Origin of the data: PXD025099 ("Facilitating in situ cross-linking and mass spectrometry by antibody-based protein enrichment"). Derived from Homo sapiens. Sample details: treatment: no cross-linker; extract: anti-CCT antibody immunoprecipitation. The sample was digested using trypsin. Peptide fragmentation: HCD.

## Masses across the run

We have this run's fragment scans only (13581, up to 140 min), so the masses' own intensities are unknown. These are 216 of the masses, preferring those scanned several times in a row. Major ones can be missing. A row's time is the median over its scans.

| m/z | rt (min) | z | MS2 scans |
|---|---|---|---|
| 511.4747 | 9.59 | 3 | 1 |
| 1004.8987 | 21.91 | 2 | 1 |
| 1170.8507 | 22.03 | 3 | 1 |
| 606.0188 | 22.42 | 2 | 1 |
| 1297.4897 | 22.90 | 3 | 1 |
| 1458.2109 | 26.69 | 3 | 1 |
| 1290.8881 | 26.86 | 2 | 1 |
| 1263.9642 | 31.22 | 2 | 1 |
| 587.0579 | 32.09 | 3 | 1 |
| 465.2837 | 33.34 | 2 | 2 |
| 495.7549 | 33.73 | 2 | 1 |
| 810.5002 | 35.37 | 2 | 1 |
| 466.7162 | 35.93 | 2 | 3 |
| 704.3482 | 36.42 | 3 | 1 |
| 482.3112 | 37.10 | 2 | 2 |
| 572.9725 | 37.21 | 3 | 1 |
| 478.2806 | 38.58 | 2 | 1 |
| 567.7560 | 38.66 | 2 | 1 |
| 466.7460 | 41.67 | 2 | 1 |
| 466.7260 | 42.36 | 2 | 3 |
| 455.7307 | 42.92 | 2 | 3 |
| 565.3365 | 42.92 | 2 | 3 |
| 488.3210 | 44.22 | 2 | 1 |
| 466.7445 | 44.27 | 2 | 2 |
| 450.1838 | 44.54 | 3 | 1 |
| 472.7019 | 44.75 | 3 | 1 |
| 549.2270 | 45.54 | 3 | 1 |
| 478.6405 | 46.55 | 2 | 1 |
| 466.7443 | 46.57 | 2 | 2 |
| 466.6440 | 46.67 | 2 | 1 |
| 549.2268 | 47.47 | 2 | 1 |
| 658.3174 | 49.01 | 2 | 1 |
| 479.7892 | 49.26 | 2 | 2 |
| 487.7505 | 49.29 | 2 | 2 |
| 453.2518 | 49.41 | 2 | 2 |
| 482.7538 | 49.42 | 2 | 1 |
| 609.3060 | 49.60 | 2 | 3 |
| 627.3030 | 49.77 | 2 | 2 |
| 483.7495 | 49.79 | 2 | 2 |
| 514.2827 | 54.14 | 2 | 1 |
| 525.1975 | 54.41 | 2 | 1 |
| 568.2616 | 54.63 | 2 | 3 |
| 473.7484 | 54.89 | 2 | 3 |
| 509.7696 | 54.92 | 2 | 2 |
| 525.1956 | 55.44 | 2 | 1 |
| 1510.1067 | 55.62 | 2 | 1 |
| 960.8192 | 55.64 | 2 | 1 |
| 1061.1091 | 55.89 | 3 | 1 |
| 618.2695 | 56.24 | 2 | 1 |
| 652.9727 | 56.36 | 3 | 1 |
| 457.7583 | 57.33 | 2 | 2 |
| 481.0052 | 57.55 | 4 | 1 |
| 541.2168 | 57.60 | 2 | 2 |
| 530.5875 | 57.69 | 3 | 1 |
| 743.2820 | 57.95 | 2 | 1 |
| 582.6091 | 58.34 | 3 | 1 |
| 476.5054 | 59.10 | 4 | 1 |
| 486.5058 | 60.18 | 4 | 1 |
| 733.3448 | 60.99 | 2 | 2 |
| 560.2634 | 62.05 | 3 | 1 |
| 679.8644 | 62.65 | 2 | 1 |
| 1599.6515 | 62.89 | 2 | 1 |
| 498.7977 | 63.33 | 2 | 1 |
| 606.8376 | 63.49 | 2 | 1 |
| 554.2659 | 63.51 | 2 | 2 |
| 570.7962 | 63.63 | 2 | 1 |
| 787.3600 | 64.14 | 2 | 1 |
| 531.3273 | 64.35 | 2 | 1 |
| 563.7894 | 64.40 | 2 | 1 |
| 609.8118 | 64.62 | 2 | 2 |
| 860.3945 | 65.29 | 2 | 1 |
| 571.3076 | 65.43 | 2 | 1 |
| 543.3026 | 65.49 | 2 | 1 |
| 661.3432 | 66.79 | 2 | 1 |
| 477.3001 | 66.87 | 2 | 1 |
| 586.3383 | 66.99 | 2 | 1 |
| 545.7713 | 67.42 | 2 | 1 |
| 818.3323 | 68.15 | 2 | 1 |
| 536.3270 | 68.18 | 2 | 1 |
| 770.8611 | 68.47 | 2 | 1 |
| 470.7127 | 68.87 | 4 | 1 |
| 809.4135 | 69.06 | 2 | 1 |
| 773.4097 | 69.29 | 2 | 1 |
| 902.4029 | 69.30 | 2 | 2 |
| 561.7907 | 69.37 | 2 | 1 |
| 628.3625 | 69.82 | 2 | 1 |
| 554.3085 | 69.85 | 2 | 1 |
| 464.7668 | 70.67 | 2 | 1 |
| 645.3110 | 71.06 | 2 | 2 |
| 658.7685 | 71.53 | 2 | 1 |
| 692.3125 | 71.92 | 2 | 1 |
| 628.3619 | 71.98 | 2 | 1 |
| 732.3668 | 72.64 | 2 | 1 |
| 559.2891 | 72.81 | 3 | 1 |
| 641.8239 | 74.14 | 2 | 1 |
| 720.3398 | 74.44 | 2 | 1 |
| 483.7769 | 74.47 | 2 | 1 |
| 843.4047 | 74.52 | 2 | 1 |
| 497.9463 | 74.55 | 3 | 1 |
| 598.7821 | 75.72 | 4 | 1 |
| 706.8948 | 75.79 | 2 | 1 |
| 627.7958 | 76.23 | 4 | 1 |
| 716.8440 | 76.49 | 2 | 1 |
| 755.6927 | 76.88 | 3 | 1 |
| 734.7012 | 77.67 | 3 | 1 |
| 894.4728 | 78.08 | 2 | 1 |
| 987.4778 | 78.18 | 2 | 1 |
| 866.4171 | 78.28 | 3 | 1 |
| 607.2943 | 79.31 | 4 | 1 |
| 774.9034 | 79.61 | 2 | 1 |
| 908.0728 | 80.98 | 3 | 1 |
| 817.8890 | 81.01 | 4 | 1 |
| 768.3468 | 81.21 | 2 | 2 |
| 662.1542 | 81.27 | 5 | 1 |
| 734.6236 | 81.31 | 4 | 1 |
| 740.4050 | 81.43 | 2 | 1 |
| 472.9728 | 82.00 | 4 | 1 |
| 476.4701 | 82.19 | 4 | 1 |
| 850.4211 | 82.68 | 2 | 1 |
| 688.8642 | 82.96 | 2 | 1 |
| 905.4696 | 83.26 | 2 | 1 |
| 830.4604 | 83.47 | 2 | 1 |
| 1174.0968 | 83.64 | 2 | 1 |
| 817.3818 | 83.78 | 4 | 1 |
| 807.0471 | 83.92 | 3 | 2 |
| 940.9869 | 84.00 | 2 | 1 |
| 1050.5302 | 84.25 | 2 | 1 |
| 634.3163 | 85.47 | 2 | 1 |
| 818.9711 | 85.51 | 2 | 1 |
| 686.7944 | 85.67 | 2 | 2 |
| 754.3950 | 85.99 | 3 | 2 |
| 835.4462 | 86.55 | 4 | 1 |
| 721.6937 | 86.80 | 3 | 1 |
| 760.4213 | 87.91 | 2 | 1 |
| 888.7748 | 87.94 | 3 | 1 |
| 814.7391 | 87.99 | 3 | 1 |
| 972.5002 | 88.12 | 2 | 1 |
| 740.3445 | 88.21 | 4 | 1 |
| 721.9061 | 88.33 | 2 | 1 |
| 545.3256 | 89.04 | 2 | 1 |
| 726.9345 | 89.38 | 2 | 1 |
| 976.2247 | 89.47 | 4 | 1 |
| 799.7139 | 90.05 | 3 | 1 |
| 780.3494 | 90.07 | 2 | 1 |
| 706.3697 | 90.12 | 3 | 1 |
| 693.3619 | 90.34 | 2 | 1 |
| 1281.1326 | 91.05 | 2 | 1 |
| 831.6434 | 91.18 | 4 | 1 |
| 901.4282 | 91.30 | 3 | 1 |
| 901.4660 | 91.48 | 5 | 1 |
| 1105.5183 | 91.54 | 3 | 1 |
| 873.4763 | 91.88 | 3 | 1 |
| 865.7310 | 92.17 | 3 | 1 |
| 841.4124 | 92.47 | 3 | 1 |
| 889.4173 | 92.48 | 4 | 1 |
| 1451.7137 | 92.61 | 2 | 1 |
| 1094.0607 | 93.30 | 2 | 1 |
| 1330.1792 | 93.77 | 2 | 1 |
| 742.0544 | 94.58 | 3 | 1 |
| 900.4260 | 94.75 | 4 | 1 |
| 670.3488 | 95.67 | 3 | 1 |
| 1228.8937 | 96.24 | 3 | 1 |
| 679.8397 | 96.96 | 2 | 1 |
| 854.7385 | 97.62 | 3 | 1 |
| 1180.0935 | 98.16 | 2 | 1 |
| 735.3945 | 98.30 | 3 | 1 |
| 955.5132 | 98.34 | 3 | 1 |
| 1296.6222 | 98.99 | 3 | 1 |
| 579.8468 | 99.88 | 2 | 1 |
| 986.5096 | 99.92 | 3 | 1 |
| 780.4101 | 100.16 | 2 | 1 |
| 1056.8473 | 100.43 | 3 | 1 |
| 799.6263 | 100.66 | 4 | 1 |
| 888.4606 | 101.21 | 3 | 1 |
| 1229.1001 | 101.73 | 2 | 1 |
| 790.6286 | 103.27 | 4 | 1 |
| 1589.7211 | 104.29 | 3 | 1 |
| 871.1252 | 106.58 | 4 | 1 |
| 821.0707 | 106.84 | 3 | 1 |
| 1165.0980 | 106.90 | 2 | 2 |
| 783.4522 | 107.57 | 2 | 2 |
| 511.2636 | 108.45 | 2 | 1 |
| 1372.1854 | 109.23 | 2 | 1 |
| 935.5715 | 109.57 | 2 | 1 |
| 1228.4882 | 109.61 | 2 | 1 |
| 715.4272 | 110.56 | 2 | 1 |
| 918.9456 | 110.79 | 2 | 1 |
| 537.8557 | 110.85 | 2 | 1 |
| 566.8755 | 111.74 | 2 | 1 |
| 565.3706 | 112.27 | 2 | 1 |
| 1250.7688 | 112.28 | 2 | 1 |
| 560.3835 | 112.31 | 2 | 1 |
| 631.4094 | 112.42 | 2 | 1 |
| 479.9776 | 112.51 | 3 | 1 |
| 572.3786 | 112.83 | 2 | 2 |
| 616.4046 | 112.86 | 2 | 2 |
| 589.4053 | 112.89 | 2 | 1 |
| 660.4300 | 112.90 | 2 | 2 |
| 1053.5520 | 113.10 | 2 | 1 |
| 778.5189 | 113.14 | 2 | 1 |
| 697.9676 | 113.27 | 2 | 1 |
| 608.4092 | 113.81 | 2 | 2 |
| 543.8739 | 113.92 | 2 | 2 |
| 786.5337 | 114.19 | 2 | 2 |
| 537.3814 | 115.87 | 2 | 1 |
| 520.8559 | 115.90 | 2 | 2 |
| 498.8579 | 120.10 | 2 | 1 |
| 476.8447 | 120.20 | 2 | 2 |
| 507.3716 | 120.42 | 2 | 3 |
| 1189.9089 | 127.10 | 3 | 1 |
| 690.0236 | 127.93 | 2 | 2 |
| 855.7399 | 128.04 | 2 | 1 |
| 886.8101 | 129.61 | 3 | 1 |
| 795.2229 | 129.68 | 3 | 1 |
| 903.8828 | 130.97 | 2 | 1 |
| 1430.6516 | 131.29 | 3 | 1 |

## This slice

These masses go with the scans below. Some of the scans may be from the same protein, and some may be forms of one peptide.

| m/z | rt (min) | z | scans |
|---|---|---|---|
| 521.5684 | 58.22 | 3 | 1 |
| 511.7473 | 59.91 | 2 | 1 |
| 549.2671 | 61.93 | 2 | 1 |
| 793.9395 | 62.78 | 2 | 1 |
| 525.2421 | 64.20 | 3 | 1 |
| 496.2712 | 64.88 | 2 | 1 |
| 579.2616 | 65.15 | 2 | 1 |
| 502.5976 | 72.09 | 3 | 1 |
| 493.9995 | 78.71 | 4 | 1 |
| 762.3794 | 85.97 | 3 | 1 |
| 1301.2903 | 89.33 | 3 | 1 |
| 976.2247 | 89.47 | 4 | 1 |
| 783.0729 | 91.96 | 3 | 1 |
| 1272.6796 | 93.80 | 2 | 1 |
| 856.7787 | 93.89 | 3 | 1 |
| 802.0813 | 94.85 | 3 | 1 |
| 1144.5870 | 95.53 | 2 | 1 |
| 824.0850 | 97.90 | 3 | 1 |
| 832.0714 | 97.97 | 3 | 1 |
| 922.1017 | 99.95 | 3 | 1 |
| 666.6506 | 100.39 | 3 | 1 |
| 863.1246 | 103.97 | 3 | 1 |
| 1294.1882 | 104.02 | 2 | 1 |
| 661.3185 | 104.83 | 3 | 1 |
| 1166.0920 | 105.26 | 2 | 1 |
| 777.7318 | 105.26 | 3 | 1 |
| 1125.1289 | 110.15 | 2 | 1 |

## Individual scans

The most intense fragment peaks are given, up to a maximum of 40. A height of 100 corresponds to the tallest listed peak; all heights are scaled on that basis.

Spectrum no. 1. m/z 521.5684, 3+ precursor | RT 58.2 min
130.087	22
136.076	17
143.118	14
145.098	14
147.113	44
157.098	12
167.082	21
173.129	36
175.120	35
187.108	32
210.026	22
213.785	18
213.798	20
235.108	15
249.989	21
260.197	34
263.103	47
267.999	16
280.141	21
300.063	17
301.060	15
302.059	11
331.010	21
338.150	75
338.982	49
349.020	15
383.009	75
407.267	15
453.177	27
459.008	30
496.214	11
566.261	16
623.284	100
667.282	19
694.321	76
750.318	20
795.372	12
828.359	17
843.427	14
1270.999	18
Ranking:
#1 AAHSEGNTTAGLDM(diox)R	0.90
Protein: T-complex protein 1 subunit beta (CCT2, P78371)
Peak assignments: 175.120 [y1+], 338.150 [y2+], 453.177 [y3+], 566.261 [y4+], 623.284 [y5+], 694.321 [y6+], 795.372 [y7+], 280.141 [b3+], 496.214 [b5+], 667.282 [b7+], 750.318 [b8-H2O+]

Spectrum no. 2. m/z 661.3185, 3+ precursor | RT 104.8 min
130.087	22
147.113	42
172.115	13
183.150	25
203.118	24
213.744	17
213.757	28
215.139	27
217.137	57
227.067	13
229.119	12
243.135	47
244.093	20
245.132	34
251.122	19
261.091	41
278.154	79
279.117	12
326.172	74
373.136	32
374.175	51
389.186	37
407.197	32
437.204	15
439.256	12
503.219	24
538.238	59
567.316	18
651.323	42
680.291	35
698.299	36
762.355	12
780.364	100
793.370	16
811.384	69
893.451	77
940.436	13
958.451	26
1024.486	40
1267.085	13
Ranking:
#1 QDEPIDLFMIEIMEMK	0.99
Protein: T-complex protein 1 subunit zeta (CCT6A, P40227)
Peak assignments: 147.113 [y1+], 278.154 [y2+], 407.197 [y3+], 538.238 [y4+], 651.323 [y5+], 780.364 [y6+], 893.451 [y7+], 1024.486 [y8+], 244.093 [b2+], 373.136 [b3+], 698.299 [b6+], 811.384 [b7+], 958.451 [b8+], 130.087 [y1-NH3+], 389.186 [y3-H2O+], 762.355 [y6-H2O+], 227.067 [b2-NH3+], 680.291 [b6-H2O+], 793.370 [b7-H2O+], 940.436 [b8-H2O+], 215.139 [int IE-CO], 217.137 [int MI-CO], 229.119 [int ID], 243.135 [int IE], 245.132 [int MI], 251.122 [int FM-CO], 261.091 [int ME], 279.117 [int FM], 326.172 [int PID], 374.175 [int MIE], 439.256 [int PIDL], 503.219 [int EIME]

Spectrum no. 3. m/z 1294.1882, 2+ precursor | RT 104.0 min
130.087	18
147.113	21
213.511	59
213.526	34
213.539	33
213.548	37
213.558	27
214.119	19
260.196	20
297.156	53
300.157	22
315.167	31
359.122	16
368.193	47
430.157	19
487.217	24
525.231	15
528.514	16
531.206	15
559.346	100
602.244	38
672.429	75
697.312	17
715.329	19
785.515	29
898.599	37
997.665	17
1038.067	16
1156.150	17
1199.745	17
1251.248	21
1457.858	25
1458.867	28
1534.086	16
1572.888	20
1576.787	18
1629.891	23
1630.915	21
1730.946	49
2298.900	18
Ranking:
#1 (carb)-VATAQDDITGDGTTSNVLIIGELLK	0.65
#2 something unlisted	0.35
Protein: T-complex protein 1 subunit zeta (CCT6A, P40227), if the peptide is right
Peak assignments: 147.113 [y1+], 260.196 [y2+], 559.346 [y5+], 672.429 [y6+], 785.515 [y7+], 898.599 [y8+], 997.665 [y9+], 1457.858 [y14+], 1572.888 [y15+], 1730.946 [y17+], 214.119 [b2+], 315.167 [b3+], 130.087 [y1-NH3+], 297.156 [b3-H2O+], 368.193 [b4-H2O+], 300.157 [int IGE], 359.122 [int QDD], 430.157 [int AQDD], 1458.867 [y14+ isotope]

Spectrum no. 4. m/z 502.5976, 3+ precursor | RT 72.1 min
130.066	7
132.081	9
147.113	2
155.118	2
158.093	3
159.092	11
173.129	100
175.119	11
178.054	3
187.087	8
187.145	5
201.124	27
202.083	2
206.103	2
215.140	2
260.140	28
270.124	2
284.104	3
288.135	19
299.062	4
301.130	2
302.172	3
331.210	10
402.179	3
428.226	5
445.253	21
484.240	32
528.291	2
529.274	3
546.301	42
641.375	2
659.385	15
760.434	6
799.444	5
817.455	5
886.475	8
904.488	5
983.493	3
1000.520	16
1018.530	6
Ranking:
#1 TVTWNSGTLTNGVR	0.99
Peak assignments: 175.119 [y1+], 331.210 [y3+], 445.253 [y4+], 546.301 [y5+], 659.385 [y6+], 760.434 [y7+], 817.455 [y8+], 904.488 [y9+], 1018.530 [y10+], 201.124 [b2+], 302.172 [b3+], 158.093 [y1-NH3+], 428.226 [y4-NH3+], 528.291 [y5-H2O+], 529.274 [y5-NH3+], 641.375 [y6-H2O+], 799.444 [y8-H2O+], 886.475 [y9-H2O+], 1000.520 [y10-H2O+], 173.129 [a2+], 187.145 [int TL-CO], 202.083 [int NS], 215.140 [int TL], 260.140 [int TW-CO], 270.124 [int TW-H2O], 288.135 [int TW], 301.130 [int WN], 402.179 [int TWN], 159.092 [imm W]

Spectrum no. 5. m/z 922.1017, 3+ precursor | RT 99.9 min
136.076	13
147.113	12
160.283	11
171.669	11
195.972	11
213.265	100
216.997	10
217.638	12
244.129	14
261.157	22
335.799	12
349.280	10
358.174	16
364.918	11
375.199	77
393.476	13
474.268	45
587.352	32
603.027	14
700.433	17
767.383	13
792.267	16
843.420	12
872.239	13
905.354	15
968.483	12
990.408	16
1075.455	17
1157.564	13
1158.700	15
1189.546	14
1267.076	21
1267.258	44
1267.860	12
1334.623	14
Ranking:
#1 IC(cam)QDC(cam)DLVALLEDDSGMELLVNNK	0.90
Protein: E3 ubiquitin-protein ligase UBR4 (UBR4, Q5T4S7)
Peak assignments: 147.113 [y1+], 261.157 [y2+], 375.199 [y3+], 474.268 [y4+], 587.352 [y5+], 700.433 [y6+], 1334.623 [y12+], 792.267 [b6+], 905.354 [b7+], 1075.455 [b9+], 244.129 [y2-NH3+], 358.174 [y3-NH3+]

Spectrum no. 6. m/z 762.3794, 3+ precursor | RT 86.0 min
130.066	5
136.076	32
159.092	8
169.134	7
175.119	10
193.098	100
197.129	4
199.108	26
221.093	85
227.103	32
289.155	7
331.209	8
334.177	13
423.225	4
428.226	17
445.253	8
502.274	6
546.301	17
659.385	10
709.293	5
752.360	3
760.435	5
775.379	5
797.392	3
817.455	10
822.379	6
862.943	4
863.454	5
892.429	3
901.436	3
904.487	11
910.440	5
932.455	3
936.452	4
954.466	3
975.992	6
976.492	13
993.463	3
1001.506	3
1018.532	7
Compared with scan 4, the neutral mass is about 779.35 Da heavier. The peaks in common include scan 4's y3+, y4+, y5+, y6+, y7+, y8+, y9+ and y10+.
Ranking:
#1 GYLPEPVTVTWNSGTLTNGVR + an aluminium ion in place of three protons (+23.958 Da) (site open)	0.90
Peak assignments: 175.119 [y1+], 331.209 [y3+], 445.253 [y4+], 546.301 [y5+], 659.385 [y6+], 760.435 [y7+], 817.455 [y8+], 904.487 [y9+], 1018.532 [y10+], 221.093 [b2+], 334.177 [b3+], 428.226 [y4-NH3+], 1001.506 [y10-NH3+], 193.098 [a2+], 169.134 [int PV-CO], 197.129 [int PV], 136.076 [imm Y], 159.092 [imm W]

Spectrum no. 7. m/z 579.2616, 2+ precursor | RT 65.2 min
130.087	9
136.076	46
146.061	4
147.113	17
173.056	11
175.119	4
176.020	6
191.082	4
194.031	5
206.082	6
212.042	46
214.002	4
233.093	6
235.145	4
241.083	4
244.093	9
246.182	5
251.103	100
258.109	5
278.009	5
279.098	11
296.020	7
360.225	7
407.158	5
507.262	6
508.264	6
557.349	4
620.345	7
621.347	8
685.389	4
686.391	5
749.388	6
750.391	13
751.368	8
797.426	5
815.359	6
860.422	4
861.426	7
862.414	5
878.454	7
Ranking:
#1 (carb)-EAVAM(ox)ESYAK	0.35
#2 something unlisted	0.65
Protein: T-complex protein 1 subunit beta (CCT2, P78371), if the peptide is right
Peak assignments: 147.113 [y1+], 815.359 [y7+], 173.056 [b1+], 244.093 [b2+], 130.087 [y1-NH3+], 136.076 [imm Y]

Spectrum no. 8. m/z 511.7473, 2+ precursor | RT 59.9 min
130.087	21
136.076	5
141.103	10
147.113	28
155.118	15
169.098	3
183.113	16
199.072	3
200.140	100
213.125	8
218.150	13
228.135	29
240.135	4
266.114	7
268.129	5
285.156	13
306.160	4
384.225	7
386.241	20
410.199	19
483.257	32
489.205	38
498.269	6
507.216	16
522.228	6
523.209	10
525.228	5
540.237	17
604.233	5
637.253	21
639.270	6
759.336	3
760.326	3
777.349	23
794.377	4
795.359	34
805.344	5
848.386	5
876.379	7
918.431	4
Ranking:
#1 NIGVDNPAAK with an aluminium ion in place of three protons (+23.958 Da) (unlocalised)	0.90
Protein: T-complex protein 1 subunit beta (CCT2, P78371)
Peak assignments: 147.113 [y1+], 218.150 [y2+], 386.241 [y4+], 639.270 [y6+], 795.359 [y8+], 228.135 [b2+], 285.156 [b3+], 384.225 [b4+], 523.209 [b5+], 637.253 [b6+], 805.344 [b8+], 876.379 [b9+], 130.087 [y1-NH3+], 483.257 [y5-NH3+], 777.349 [y8-H2O+], 268.129 [b3-NH3+], 200.140 [a2+], 848.386 [a9+], 141.103 [int PA-CO], 169.098 [int PA], 240.135 [int PAA]

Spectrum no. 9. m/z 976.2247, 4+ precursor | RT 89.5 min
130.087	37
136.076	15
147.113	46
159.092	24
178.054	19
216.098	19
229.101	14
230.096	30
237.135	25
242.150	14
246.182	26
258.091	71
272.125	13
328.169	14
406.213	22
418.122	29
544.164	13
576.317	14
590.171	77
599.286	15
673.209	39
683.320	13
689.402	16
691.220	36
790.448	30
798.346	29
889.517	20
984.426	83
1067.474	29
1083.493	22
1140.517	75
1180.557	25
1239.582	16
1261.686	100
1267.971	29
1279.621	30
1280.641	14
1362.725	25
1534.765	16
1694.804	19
Ranking:
#1 IQAEHSESGQLVGVDLNTGEPMVAAEVGVWDNYC(cam)VK	0.90
Protein: T-complex protein 1 subunit zeta (CCT6A, P40227)
Peak assignments: 147.113 [y1+], 246.182 [y2+], 406.213 [y3+], 683.320 [y5+], 798.346 [y6+], 984.426 [y7+], 1083.493 [y8+], 1140.517 [y9+], 1239.582 [y10+], 242.150 [b2+], 1067.474 [b10+], 1180.557 [b11+], 1279.621 [b12+], 130.087 [y1-NH3+], 216.098 [int NT], 229.101 [int PM], 272.125 [int GVD], 328.169 [int PMV], 599.286 [int PMVAAE], 136.076 [imm Y], 159.092 [imm W]

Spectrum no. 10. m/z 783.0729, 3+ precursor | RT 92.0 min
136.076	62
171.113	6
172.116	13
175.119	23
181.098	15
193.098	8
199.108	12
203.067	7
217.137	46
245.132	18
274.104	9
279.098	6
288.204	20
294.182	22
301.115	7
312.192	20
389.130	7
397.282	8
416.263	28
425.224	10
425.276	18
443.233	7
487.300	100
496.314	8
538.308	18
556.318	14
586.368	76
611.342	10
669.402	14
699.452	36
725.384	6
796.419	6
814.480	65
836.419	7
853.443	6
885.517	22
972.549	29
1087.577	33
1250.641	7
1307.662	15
Ranking:
#1 MLPTIIADNAGYDSADLVAQLR	0.99
Protein: T-complex protein 1 subunit beta (CCT2, P78371)
Peak assignments: 175.119 [y1+], 288.204 [y2+], 416.263 [y3+], 487.300 [y4+], 586.368 [y5+], 699.452 [y6+], 814.480 [y7+], 885.517 [y8+], 972.549 [y9+], 1087.577 [y10+], 1250.641 [y11+], 1307.662 [y12+], 245.132 [b2+], 443.233 [b4+], 556.318 [b5+], 669.402 [b6+], 425.224 [b4-H2O+], 538.308 [b5-H2O+], 217.137 [a2+], 171.113 [int VA], 181.098 [int PT-H2O], 199.108 [int PT], 203.067 [int DS], 274.104 [int DSA], 279.098 [int YD], 294.182 [int LPT-H2O], 301.115 [int ADN], 312.192 [int LPT], 389.130 [int DSAD], 425.276 [int LPTI], 496.314 [int PTIIA], 611.342 [int PTIIAD], 136.076 [imm Y]

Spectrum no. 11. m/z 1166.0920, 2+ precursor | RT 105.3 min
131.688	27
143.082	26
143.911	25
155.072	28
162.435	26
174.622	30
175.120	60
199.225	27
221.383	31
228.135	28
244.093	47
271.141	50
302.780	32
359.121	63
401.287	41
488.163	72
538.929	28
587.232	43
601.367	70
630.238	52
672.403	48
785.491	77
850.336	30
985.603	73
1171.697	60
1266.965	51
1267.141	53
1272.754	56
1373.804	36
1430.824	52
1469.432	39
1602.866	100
Ranking:
#1 (carb)-VQDDEVGDGTTSVTVLAAELLR	0.70
#2 something unlisted	0.30
Protein: T-complex protein 1 subunit beta (CCT2, P78371), if the peptide is right
Peak assignments: 175.120 [y1+], 401.287 [y3+], 601.367 [y5+], 672.403 [y6+], 785.491 [y7+], 985.603 [y9+], 1171.697 [y11+], 1272.754 [y12+], 1373.804 [y13+], 1430.824 [y14+], 1602.866 [y16+], 143.082 [b1+], 271.141 [b2+], 630.238 [b5+], 244.093 [int QD], 359.121 [int QDD], 488.163 [int QDDE]

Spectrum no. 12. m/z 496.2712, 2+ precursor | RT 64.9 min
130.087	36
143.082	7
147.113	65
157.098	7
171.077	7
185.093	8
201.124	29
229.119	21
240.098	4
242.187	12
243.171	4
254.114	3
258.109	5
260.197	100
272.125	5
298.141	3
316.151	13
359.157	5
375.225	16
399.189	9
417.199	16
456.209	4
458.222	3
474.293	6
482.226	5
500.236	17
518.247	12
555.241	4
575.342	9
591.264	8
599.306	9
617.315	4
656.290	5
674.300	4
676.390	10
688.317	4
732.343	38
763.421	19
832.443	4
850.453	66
Ranking:
#1 SLSTVEDLK	0.70
#2 SLSTEVDLK	0.15
#3 something unlisted	0.15
The order of two neighbouring residues is in doubt.
Protein: A-kinase anchor protein 9 (AKAP9, Q99996), if the peptide is right
Peak assignments, taking the likeliest candidate: 147.113 [y1+], 260.197 [y2+], 375.225 [y3+], 201.124 [b2+], 617.315 [b6+], 732.343 [b7+], 130.087 [y1-NH3+], 242.187 [y2-H2O+], 243.171 [y2-NH3+], 599.306 [b6-H2O+], 229.119 [int VE], 417.199 [int STVE]

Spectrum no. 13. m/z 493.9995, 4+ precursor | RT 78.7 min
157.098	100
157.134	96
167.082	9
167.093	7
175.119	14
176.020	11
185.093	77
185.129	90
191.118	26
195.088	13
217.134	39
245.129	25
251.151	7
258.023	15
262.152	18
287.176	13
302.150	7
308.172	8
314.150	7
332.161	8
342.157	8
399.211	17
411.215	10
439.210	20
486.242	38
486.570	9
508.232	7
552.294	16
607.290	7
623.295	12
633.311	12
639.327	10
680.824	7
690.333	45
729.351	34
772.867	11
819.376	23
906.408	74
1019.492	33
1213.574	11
Ranking:
#1 LAFPSPFGHLSEGFSHSR	0.99
Protein: Sequestosome-1 (SQSTM1, Q13501)
Peak assignments: 175.119 [y1+], 262.152 [y2+], 399.211 [y3+], 486.242 [y4+], 633.311 [y5+], 690.333 [y6+], 819.376 [y7+], 906.408 [y8+], 1019.492 [y9+], 1213.574 [y11+], 607.290 [y11++], 680.824 [y12++], 729.351 [y13++], 486.570 [y13+++], 772.867 [y14++], 185.129 [b2+], 157.134 [a2+], 157.098 [int PS-CO], 167.082 [int PS-H2O], 167.093 [int GH-CO], 185.093 [int PS], 195.088 [int GH], 217.134 [int FP-CO], 245.129 [int FP], 251.151 [int HL], 302.150 [int PFG], 308.172 [int GHL], 314.150 [int FPS-H2O], 332.161 [int FPS], 342.157 [int FGH], 439.210 [int PFGH], 552.294 [int PFGHL], 623.295 [int PSPFGH], 639.327 [int PFGHLS]

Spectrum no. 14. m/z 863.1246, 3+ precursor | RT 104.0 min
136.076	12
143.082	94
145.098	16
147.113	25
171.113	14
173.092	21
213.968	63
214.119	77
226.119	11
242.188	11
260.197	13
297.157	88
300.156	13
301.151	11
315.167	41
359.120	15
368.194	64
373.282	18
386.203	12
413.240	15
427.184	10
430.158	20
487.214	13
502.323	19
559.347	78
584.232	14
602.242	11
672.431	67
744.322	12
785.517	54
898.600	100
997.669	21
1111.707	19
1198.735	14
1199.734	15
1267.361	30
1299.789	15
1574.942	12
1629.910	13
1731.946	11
Ranking:
#1 (carb)-VATAQDDITGDGTTSNVLIIGELLK	0.90
Protein: T-complex protein 1 subunit zeta (CCT6A, P40227)
Peak assignments: 147.113 [y1+], 260.197 [y2+], 373.282 [y3+], 502.323 [y4+], 559.347 [y5+], 672.431 [y6+], 785.517 [y7+], 898.600 [y8+], 997.669 [y9+], 1111.707 [y10+], 1198.735 [y11+], 1299.789 [y12+], 1629.910 [y16+], 143.082 [b1+], 214.119 [b2+], 315.167 [b3+], 386.203 [b4+], 744.322 [b7+], 242.188 [y2-H2O+], 297.157 [b3-H2O+], 368.194 [b4-H2O+], 145.098 [int AT-CO], 171.113 [int IG], 173.092 [int AT], 300.156 [int IGE], 301.151 [int TAQ], 359.120 [int QDD], 413.240 [int IIGE], 430.158 [int AQDD], 1199.734 [y11+ isotope]

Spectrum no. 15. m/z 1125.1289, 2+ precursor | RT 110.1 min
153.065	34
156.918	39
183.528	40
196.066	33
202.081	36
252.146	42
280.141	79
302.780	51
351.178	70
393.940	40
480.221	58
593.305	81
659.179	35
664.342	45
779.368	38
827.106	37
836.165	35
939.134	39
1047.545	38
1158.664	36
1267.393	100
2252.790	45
Ranking:
#1 (carb)-VHAELADVLTEAVVDSILAIK	0.40
#2 something unlisted	0.60
Protein: T-complex protein 1 subunit zeta (CCT6A, P40227), if the peptide is right
Peak assignments: 280.141 [b2+], 351.178 [b3+], 480.221 [b4+], 593.305 [b5+], 664.342 [b6+], 779.368 [b7+], 252.146 [a2+]

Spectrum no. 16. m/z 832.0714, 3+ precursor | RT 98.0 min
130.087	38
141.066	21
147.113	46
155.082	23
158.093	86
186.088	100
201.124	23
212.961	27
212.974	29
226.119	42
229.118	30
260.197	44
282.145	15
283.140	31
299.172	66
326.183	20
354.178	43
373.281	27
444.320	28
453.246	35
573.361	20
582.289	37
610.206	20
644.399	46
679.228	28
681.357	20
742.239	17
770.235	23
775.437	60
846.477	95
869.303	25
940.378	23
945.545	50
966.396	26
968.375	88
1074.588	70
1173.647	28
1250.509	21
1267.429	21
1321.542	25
Ranking:
#1 NAIDDGC(cam)VVPGAGAVEVAMAEALIK with an aluminium ion in place of three protons (+23.958 Da) (unlocalised)	0.90
Protein: T-complex protein 1 subunit zeta (CCT6A, P40227)
Peak assignments: 147.113 [y1+], 260.197 [y2+], 373.281 [y3+], 444.320 [y4+], 573.361 [y5+], 644.399 [y6+], 775.437 [y7+], 846.477 [y8+], 945.545 [y9+], 1074.588 [y10+], 1173.647 [y11+], 186.088 [b2+], 299.172 [b3+], 610.206 [b6+], 770.235 [b7+], 869.303 [b8+], 968.375 [b9+], 1250.509 [b13+], 1321.542 [b14+], 130.087 [y1-NH3+], 282.145 [b3-NH3+], 158.093 [a2+], 742.239 [a7+], 940.378 [a9+], 155.082 [int PG], 201.124 [int VE-CO], 226.119 [int PGA], 229.118 [int VE], 283.140 [int PGAG], 354.178 [int PGAGA], 453.246 [int PGAGAV]

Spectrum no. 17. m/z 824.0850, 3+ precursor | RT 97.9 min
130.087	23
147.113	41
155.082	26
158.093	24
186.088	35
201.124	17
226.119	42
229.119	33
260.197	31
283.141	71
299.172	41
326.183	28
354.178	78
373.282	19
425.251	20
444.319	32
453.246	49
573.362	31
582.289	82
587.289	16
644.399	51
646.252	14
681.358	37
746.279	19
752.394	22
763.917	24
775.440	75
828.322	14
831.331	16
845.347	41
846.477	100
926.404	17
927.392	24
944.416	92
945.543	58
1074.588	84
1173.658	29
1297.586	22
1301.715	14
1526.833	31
Relative to scan 16, the neutral mass is about 23.96 Da lighter. Recurring here: that scan's y4+, y5+, y6+, y7+, y8+, y9+, y10+ and y11+. Shifted by that mass: scan 16's b7+ to 746.279, b8+ to 845.347, b9+ to 944.416, b14+ to 1297.586.
Ranking:
#1 NAIDDGC(cam)VVPGAGAVEVAMAEALIK	0.99
Protein: T-complex protein 1 subunit zeta (CCT6A, P40227)
Peak assignments: 147.113 [y1+], 260.197 [y2+], 373.282 [y3+], 444.319 [y4+], 573.362 [y5+], 644.399 [y6+], 775.440 [y7+], 846.477 [y8+], 945.543 [y9+], 1074.588 [y10+], 1173.658 [y11+], 1301.715 [y13+], 1526.833 [y16+], 763.917 [y16++], 186.088 [b2+], 299.172 [b3+], 746.279 [b7+], 845.347 [b8+], 944.416 [b9+], 1297.586 [b14+], 130.087 [y1-NH3+], 828.322 [b8-NH3+], 926.404 [b9-H2O+], 927.392 [b9-NH3+], 158.093 [a2+], 155.082 [int PG], 201.124 [int ID-CO], 226.119 [int PGA], 229.119 [int ID], 283.141 [int PGAG], 354.178 [int PGAGA], 453.246 [int PGAGAV]

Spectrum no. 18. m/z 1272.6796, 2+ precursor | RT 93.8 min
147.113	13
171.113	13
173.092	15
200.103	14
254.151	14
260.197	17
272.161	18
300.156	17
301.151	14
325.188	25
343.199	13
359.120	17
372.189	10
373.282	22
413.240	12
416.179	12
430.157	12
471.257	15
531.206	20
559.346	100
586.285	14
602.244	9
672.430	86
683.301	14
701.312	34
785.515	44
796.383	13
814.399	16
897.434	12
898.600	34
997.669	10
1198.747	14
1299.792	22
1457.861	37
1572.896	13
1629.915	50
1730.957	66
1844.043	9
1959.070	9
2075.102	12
Against scan 14, the neutral mass is about 43.01 Da lighter. Shared peaks include that scan's y5+, y6+, y7+, y8+, y9+, y11+, y12+ and y16+. Shifted by that mass: that scan's b2+ to 171.113, b3+ to 272.161, b4+ to 343.199, b7+ to 701.312.
Ranking:
#1 VATAQDDITGDGTTSNVLIIGELLK	0.99
Protein: T-complex protein 1 subunit zeta (CCT6A, P40227)
Peak assignments: 147.113 [y1+], 260.197 [y2+], 373.282 [y3+], 559.346 [y5+], 672.430 [y6+], 785.515 [y7+], 898.600 [y8+], 997.669 [y9+], 1198.747 [y11+], 1299.792 [y12+], 1457.861 [y14+], 1572.896 [y15+], 1629.915 [y16+], 1730.957 [y17+], 1844.043 [y18+], 1959.070 [y19+], 171.113 [b2+], 272.161 [b3+], 343.199 [b4+], 471.257 [b5+], 586.285 [b6+], 701.312 [b7+], 814.399 [b8+], 254.151 [b3-H2O+], 325.188 [b4-H2O+], 683.301 [b7-H2O+], 796.383 [b8-H2O+], 897.434 [b9-H2O+], 173.092 [int AT], 200.103 [int AQ], 300.156 [int IGE], 301.151 [int TAQ], 359.120 [int QDD], 372.189 [int ATAQ], 413.240 [int IIGE], 416.179 [int TAQD], 430.157 [int AQDD]

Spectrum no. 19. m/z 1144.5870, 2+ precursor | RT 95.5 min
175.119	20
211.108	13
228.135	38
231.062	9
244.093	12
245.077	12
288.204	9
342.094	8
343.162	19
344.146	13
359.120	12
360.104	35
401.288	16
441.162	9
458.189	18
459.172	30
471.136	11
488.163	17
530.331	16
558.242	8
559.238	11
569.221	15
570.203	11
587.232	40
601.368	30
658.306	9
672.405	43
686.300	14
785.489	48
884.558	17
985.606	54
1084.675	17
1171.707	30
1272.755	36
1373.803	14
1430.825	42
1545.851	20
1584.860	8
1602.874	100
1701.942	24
Ranking:
#1 VQDDEVGDGTTSVTVLAAELLR	0.99
Protein: T-complex protein 1 subunit beta (CCT2, P78371)
Peak assignments: 175.119 [y1+], 288.204 [y2+], 401.288 [y3+], 530.331 [y4+], 601.368 [y5+], 672.405 [y6+], 785.489 [y7+], 884.558 [y8+], 985.606 [y9+], 1084.675 [y10+], 1171.707 [y11+], 1272.755 [y12+], 1373.803 [y13+], 1430.825 [y14+], 1545.851 [y15+], 1602.874 [y16+], 1701.942 [y17+], 228.135 [b2+], 343.162 [b3+], 458.189 [b4+], 587.232 [b5+], 686.300 [b6+], 1584.860 [y16-H2O+], 211.108 [b2-NH3+], 441.162 [b4-NH3+], 569.221 [b5-H2O+], 570.203 [b5-NH3+], 559.238 [a5+], 658.306 [a6+], 231.062 [int DD], 244.093 [int QD], 245.077 [int DE], 342.094 [int DDE-H2O], 344.146 [int DEV], 359.120 [int QDD], 360.104 [int DDE], 459.172 [int DDEV], 488.163 [int QDDE]

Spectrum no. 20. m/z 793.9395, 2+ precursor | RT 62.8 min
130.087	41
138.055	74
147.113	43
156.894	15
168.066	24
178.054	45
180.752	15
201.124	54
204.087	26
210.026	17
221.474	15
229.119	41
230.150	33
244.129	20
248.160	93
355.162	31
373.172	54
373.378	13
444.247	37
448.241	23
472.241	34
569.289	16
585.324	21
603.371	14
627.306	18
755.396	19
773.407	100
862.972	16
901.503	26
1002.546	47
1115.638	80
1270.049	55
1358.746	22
Ranking:
#1 VESGVLTKPVEAETK	0.99
Peak assignments: 147.113 [y1+], 248.160 [y2+], 448.241 [y4+], 773.407 [y7+], 901.503 [y8+], 1002.546 [y9+], 1115.638 [y10+], 1358.746 [y13+], 229.119 [b2+], 373.172 [b4+], 472.241 [b5+], 585.324 [b6+], 130.087 [y1-NH3+], 230.150 [y2-H2O+], 755.396 [y7-H2O+], 355.162 [b4-H2O+], 201.124 [a2+], 444.247 [a5+], 244.129 [int SGV]

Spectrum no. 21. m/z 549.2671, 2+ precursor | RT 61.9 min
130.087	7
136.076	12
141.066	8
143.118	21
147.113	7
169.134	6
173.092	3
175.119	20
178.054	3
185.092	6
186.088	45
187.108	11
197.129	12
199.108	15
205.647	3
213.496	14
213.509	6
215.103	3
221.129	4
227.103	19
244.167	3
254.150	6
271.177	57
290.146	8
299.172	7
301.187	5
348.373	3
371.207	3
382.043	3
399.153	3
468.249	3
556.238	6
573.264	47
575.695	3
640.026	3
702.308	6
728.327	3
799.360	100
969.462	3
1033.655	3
Ranking:
#1 GAGLPEPGEDR	0.99
Protein: Coiled-coil domain-containing protein 9B (CCDC9B, Q6ZUT6)
Peak assignments: 175.119 [y1+], 290.146 [y2+], 573.264 [y5+], 702.308 [y6+], 799.360 [y7+], 969.462 [y9+], 186.088 [b3+], 299.172 [b4+], 556.238 [y5-NH3+], 271.177 [a4+], 199.108 [int PE-CO], 227.103 [int PE], 399.153 [int PGED]

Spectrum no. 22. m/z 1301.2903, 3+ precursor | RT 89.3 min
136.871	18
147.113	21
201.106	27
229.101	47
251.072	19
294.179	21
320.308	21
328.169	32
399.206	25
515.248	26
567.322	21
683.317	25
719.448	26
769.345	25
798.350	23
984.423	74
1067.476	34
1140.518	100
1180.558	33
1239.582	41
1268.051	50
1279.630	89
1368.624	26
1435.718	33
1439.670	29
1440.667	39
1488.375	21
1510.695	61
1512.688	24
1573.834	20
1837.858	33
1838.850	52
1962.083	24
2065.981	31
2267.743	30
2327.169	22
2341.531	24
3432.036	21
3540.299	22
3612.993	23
Same neutral mass as scan 9, in a different charge state and at about the same time. The peaks in common include scan 9's b11+, b12+, y1+, y5+, y6+, y7+, y9+ and y10+.
Ranking:
#1 IQAEHSESGQLVGVDLNTGEPMVAAEVGVWDNYC(cam)VK	0.90
Protein: T-complex protein 1 subunit zeta (CCT6A, P40227)
Peak assignments: 147.113 [y1+], 683.317 [y5+], 798.350 [y6+], 984.423 [y7+], 1140.518 [y9+], 1239.582 [y10+], 1368.624 [y11+], 1439.670 [y12+], 1510.695 [y13+], 1837.858 [y16+], 1067.476 [b10+], 1180.558 [b11+], 1279.630 [b12+], 1435.718 [b14+], 201.106 [int PM-CO], 229.101 [int PM], 328.169 [int PMV], 399.206 [int PMVA], 1440.667 [y12+ isotope], 1838.850 [y16+ isotope]

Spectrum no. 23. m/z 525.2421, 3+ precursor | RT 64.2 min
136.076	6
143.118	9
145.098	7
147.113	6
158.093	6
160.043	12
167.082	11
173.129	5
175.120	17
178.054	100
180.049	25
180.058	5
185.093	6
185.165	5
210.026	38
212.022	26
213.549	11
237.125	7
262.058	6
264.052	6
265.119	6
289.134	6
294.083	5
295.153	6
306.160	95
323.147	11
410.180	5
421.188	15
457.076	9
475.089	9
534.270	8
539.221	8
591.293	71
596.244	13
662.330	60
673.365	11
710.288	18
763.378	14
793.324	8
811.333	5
Ranking:
#1 (carb)-AAHSEGNTTAGLDMR	0.85
#2 something unlisted	0.15
Protein: T-complex protein 1 subunit beta (CCT2, P78371)
Peak assignments: 175.120 [y1+], 306.160 [y2+], 421.188 [y3+], 534.270 [y4+], 591.293 [y5+], 662.330 [y6+], 763.378 [y7+], 323.147 [b3+], 410.180 [b4+], 539.221 [b5+], 596.244 [b6+], 710.288 [b7+], 811.333 [b8+], 289.134 [y2-NH3+], 793.324 [b8-H2O+], 158.093 [a2+], 295.153 [a3+]

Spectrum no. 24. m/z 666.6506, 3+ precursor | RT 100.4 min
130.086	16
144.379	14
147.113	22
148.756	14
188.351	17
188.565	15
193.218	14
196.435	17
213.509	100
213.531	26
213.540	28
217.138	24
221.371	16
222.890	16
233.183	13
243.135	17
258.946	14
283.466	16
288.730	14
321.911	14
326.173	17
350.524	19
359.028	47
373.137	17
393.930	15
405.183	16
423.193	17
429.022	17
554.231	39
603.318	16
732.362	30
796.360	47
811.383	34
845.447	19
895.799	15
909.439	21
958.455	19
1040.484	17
Compared with scan 2, the neutral mass is about 16.00 Da heavier. Shared peaks include scan 2's b3+, b7+, b8+ and y1+. Shifted by that mass: that scan's y3+ to 423.193, y4+ to 554.231, y6+ to 796.360, y7+ to 909.439, y8+ to 1040.484.
Ranking:
#1 QDEPIDLFMIEIMEM(ox)K	0.95
Protein: T-complex protein 1 subunit zeta (CCT6A, P40227)
Peak assignments: 147.113 [y1+], 423.193 [y3+], 554.231 [y4+], 796.360 [y6+], 909.439 [y7+], 1040.484 [y8+], 373.137 [b3+], 811.383 [b7+], 958.455 [b8+], 130.086 [y1-NH3+], 405.183 [y3-H2O+], 603.318 [y5-CH4SO+], 732.362 [y6-CH4SO+], 845.447 [y7-CH4SO+], 326.173 [int PID]

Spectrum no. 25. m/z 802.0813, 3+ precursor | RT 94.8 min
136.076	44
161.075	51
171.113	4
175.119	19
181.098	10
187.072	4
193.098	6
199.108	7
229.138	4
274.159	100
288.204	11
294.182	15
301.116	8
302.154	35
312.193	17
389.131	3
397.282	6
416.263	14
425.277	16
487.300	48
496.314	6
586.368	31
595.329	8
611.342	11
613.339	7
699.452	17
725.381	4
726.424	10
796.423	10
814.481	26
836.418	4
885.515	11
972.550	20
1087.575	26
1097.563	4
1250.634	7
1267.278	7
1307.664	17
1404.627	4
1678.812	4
Relative to scan 10, this peptide measures about 57.03 Da heavier. Shared peaks include scan 10's y5+, y6+, y7+, y8+, y9+, y10+, y11+ and y12+. Moved by the same mass: scan 10's b2+ to 302.154, b5+ to 613.339, b6+ to 726.424.
Ranking:
#1 (cam)-MLPTIIADNAGYDSADLVAQLR	0.65
#2 something unlisted	0.35
Protein: T-complex protein 1 subunit beta (CCT2, P78371), if the peptide is right
Peak assignments: 175.119 [y1+], 288.204 [y2+], 416.263 [y3+], 487.300 [y4+], 586.368 [y5+], 699.452 [y6+], 814.481 [y7+], 885.515 [y8+], 972.550 [y9+], 1087.575 [y10+], 1250.634 [y11+], 1307.664 [y12+], 1678.812 [y16+], 302.154 [b2+], 613.339 [b5+], 726.424 [b6+], 1097.563 [b10+], 595.329 [b5-H2O+], 161.075 [a1+], 274.159 [a2+], 171.113 [int VA], 181.098 [int PT-H2O], 187.072 [int AD], 199.108 [int PT], 294.182 [int LPT-H2O], 301.116 [int ADN], 312.193 [int LPT], 389.131 [int DSAD], 425.277 [int LPTI], 496.314 [int PTIIA], 611.342 [int PTIIAD], 136.076 [imm Y]

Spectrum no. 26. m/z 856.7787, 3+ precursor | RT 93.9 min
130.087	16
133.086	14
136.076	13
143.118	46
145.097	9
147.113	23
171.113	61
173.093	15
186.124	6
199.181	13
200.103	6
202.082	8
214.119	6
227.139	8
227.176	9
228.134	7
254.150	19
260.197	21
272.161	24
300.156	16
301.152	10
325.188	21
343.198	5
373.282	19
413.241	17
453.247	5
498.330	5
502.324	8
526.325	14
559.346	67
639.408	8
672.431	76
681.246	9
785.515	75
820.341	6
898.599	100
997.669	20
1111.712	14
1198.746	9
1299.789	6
Compared with scan 18, the neutral mass is about 23.97 Da heavier. Recurring here: that scan's y3+, y5+, y6+, y7+, y8+, y9+, y11+ and y12+.
Ranking:
#1 VATAQDDITGDGTTSNVLIIGELLK and an aluminium ion in place of three protons (+23.958 Da), position not fixed by the fragments	0.90
Protein: T-complex protein 1 subunit zeta (CCT6A, P40227)
Peak assignments: 147.113 [y1+], 260.197 [y2+], 373.282 [y3+], 502.324 [y4+], 559.346 [y5+], 672.431 [y6+], 785.515 [y7+], 898.599 [y8+], 997.669 [y9+], 1111.712 [y10+], 1198.746 [y11+], 1299.789 [y12+], 171.113 [b2+], 272.161 [b3+], 343.198 [b4+], 130.087 [y1-NH3+], 254.150 [b3-H2O+], 325.188 [b4-H2O+], 453.247 [b5-H2O+], 820.341 [b8-H2O+], 143.118 [a2+], 145.097 [int AT-CO], 173.093 [int AT], 186.124 [int NV-CO], 199.181 [int LI-CO], 200.103 [int AQ], 202.082 [int SN], 214.119 [int NV], 227.176 [int LI], 300.156 [int IGE], 301.152 [int TAQ], 413.241 [int IIGE]

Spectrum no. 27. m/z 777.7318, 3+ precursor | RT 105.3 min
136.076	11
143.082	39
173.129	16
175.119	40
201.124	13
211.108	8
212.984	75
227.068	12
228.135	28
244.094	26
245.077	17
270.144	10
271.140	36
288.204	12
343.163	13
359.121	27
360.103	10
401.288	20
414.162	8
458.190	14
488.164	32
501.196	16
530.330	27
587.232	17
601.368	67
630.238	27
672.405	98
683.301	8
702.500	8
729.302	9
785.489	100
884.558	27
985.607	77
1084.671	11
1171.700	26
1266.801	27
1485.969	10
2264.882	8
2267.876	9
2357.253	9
Ranking: no peptide assigned

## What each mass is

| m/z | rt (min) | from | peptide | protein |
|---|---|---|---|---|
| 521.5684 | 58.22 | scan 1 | AAHSEGNTTAGLDM(diox)R | CCT2 |
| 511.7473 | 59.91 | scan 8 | NIGVDNPAAK and an aluminium ion in place of three protons (+23.958 Da), position not fixed by the fragments | CCT2 |
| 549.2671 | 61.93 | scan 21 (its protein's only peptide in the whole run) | GAGLPEPGEDR | CCDC9B (rests on one peptide) |
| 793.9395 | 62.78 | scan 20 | VESGVLTKPVEAETK | - |
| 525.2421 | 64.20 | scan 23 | (carb)-AAHSEGNTTAGLDMR | CCT2 |
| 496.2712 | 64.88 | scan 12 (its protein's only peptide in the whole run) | SLSTVEDLK (uncertain) | AKAP9, if the peptide is right (rests on one peptide) |
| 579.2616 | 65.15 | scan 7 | (carb)-EAVAM(ox)ESYAK (only a guess) | CCT2, if the peptide is right |
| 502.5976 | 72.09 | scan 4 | TVTWNSGTLTNGVR | - |
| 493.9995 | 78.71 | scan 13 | LAFPSPFGHLSEGFSHSR | SQSTM1 |
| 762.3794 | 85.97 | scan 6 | GYLPEPVTVTWNSGTLTNGVR with an aluminium ion in place of three protons (+23.958 Da); the site is not settled | - |
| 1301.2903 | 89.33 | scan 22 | IQAEHSESGQLVGVDLNTGEPMVAAEVGVWDNYC(cam)VK | CCT6A |
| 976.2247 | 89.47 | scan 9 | IQAEHSESGQLVGVDLNTGEPMVAAEVGVWDNYC(cam)VK | CCT6A |
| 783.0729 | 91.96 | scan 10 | MLPTIIADNAGYDSADLVAQLR | CCT2 |
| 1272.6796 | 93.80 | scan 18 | VATAQDDITGDGTTSNVLIIGELLK | CCT6A |
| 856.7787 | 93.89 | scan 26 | VATAQDDITGDGTTSNVLIIGELLK plus an aluminium ion in place of three protons (+23.958 Da), site not determined | CCT6A |
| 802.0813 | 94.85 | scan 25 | (cam)-MLPTIIADNAGYDSADLVAQLR (uncertain) | CCT2, if the peptide is right |
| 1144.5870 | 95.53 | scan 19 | VQDDEVGDGTTSVTVLAAELLR | CCT2 |
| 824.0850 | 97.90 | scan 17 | NAIDDGC(cam)VVPGAGAVEVAMAEALIK | CCT6A |
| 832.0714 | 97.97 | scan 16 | NAIDDGC(cam)VVPGAGAVEVAMAEALIK + an aluminium ion in place of three protons (+23.958 Da) (site open) | CCT6A |
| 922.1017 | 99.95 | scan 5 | IC(cam)QDC(cam)DLVALLEDDSGMELLVNNK | UBR4 |
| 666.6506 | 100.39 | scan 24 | QDEPIDLFMIEIMEM(ox)K | CCT6A |
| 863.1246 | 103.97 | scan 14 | (carb)-VATAQDDITGDGTTSNVLIIGELLK | CCT6A |
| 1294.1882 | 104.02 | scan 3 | (carb)-VATAQDDITGDGTTSNVLIIGELLK (uncertain) | CCT6A, if the peptide is right |
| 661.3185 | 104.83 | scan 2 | QDEPIDLFMIEIMEMK | CCT6A |
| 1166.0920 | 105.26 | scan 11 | (carb)-VQDDEVGDGTTSVTVLAAELLR (uncertain) | CCT2, if the peptide is right |
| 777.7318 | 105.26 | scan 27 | unknown | - |
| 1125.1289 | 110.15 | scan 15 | (carb)-VHAELADVLTEAVVDSILAIK (only a guess) | CCT6A, if the peptide is right |

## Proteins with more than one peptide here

- Scans 1, 8, 10, 19 and 23: 4 peptides of T-complex protein 1 subunit beta (CCT2, P78371). These scans cover residues 73-82, 90-111 and 445-481 of its 535 residues. Scans 7, 11 and 25 may belong here too.
- Scans 2, 9, 14, 16, 17, 18, 22, 24 and 26: 4 peptides of T-complex protein 1 subunit zeta (CCT6A, P40227). These scans cover residues 80-104, 182-197, 400-424 and 466-501 of its 531 residues. Scans 3 and 15 may belong here too.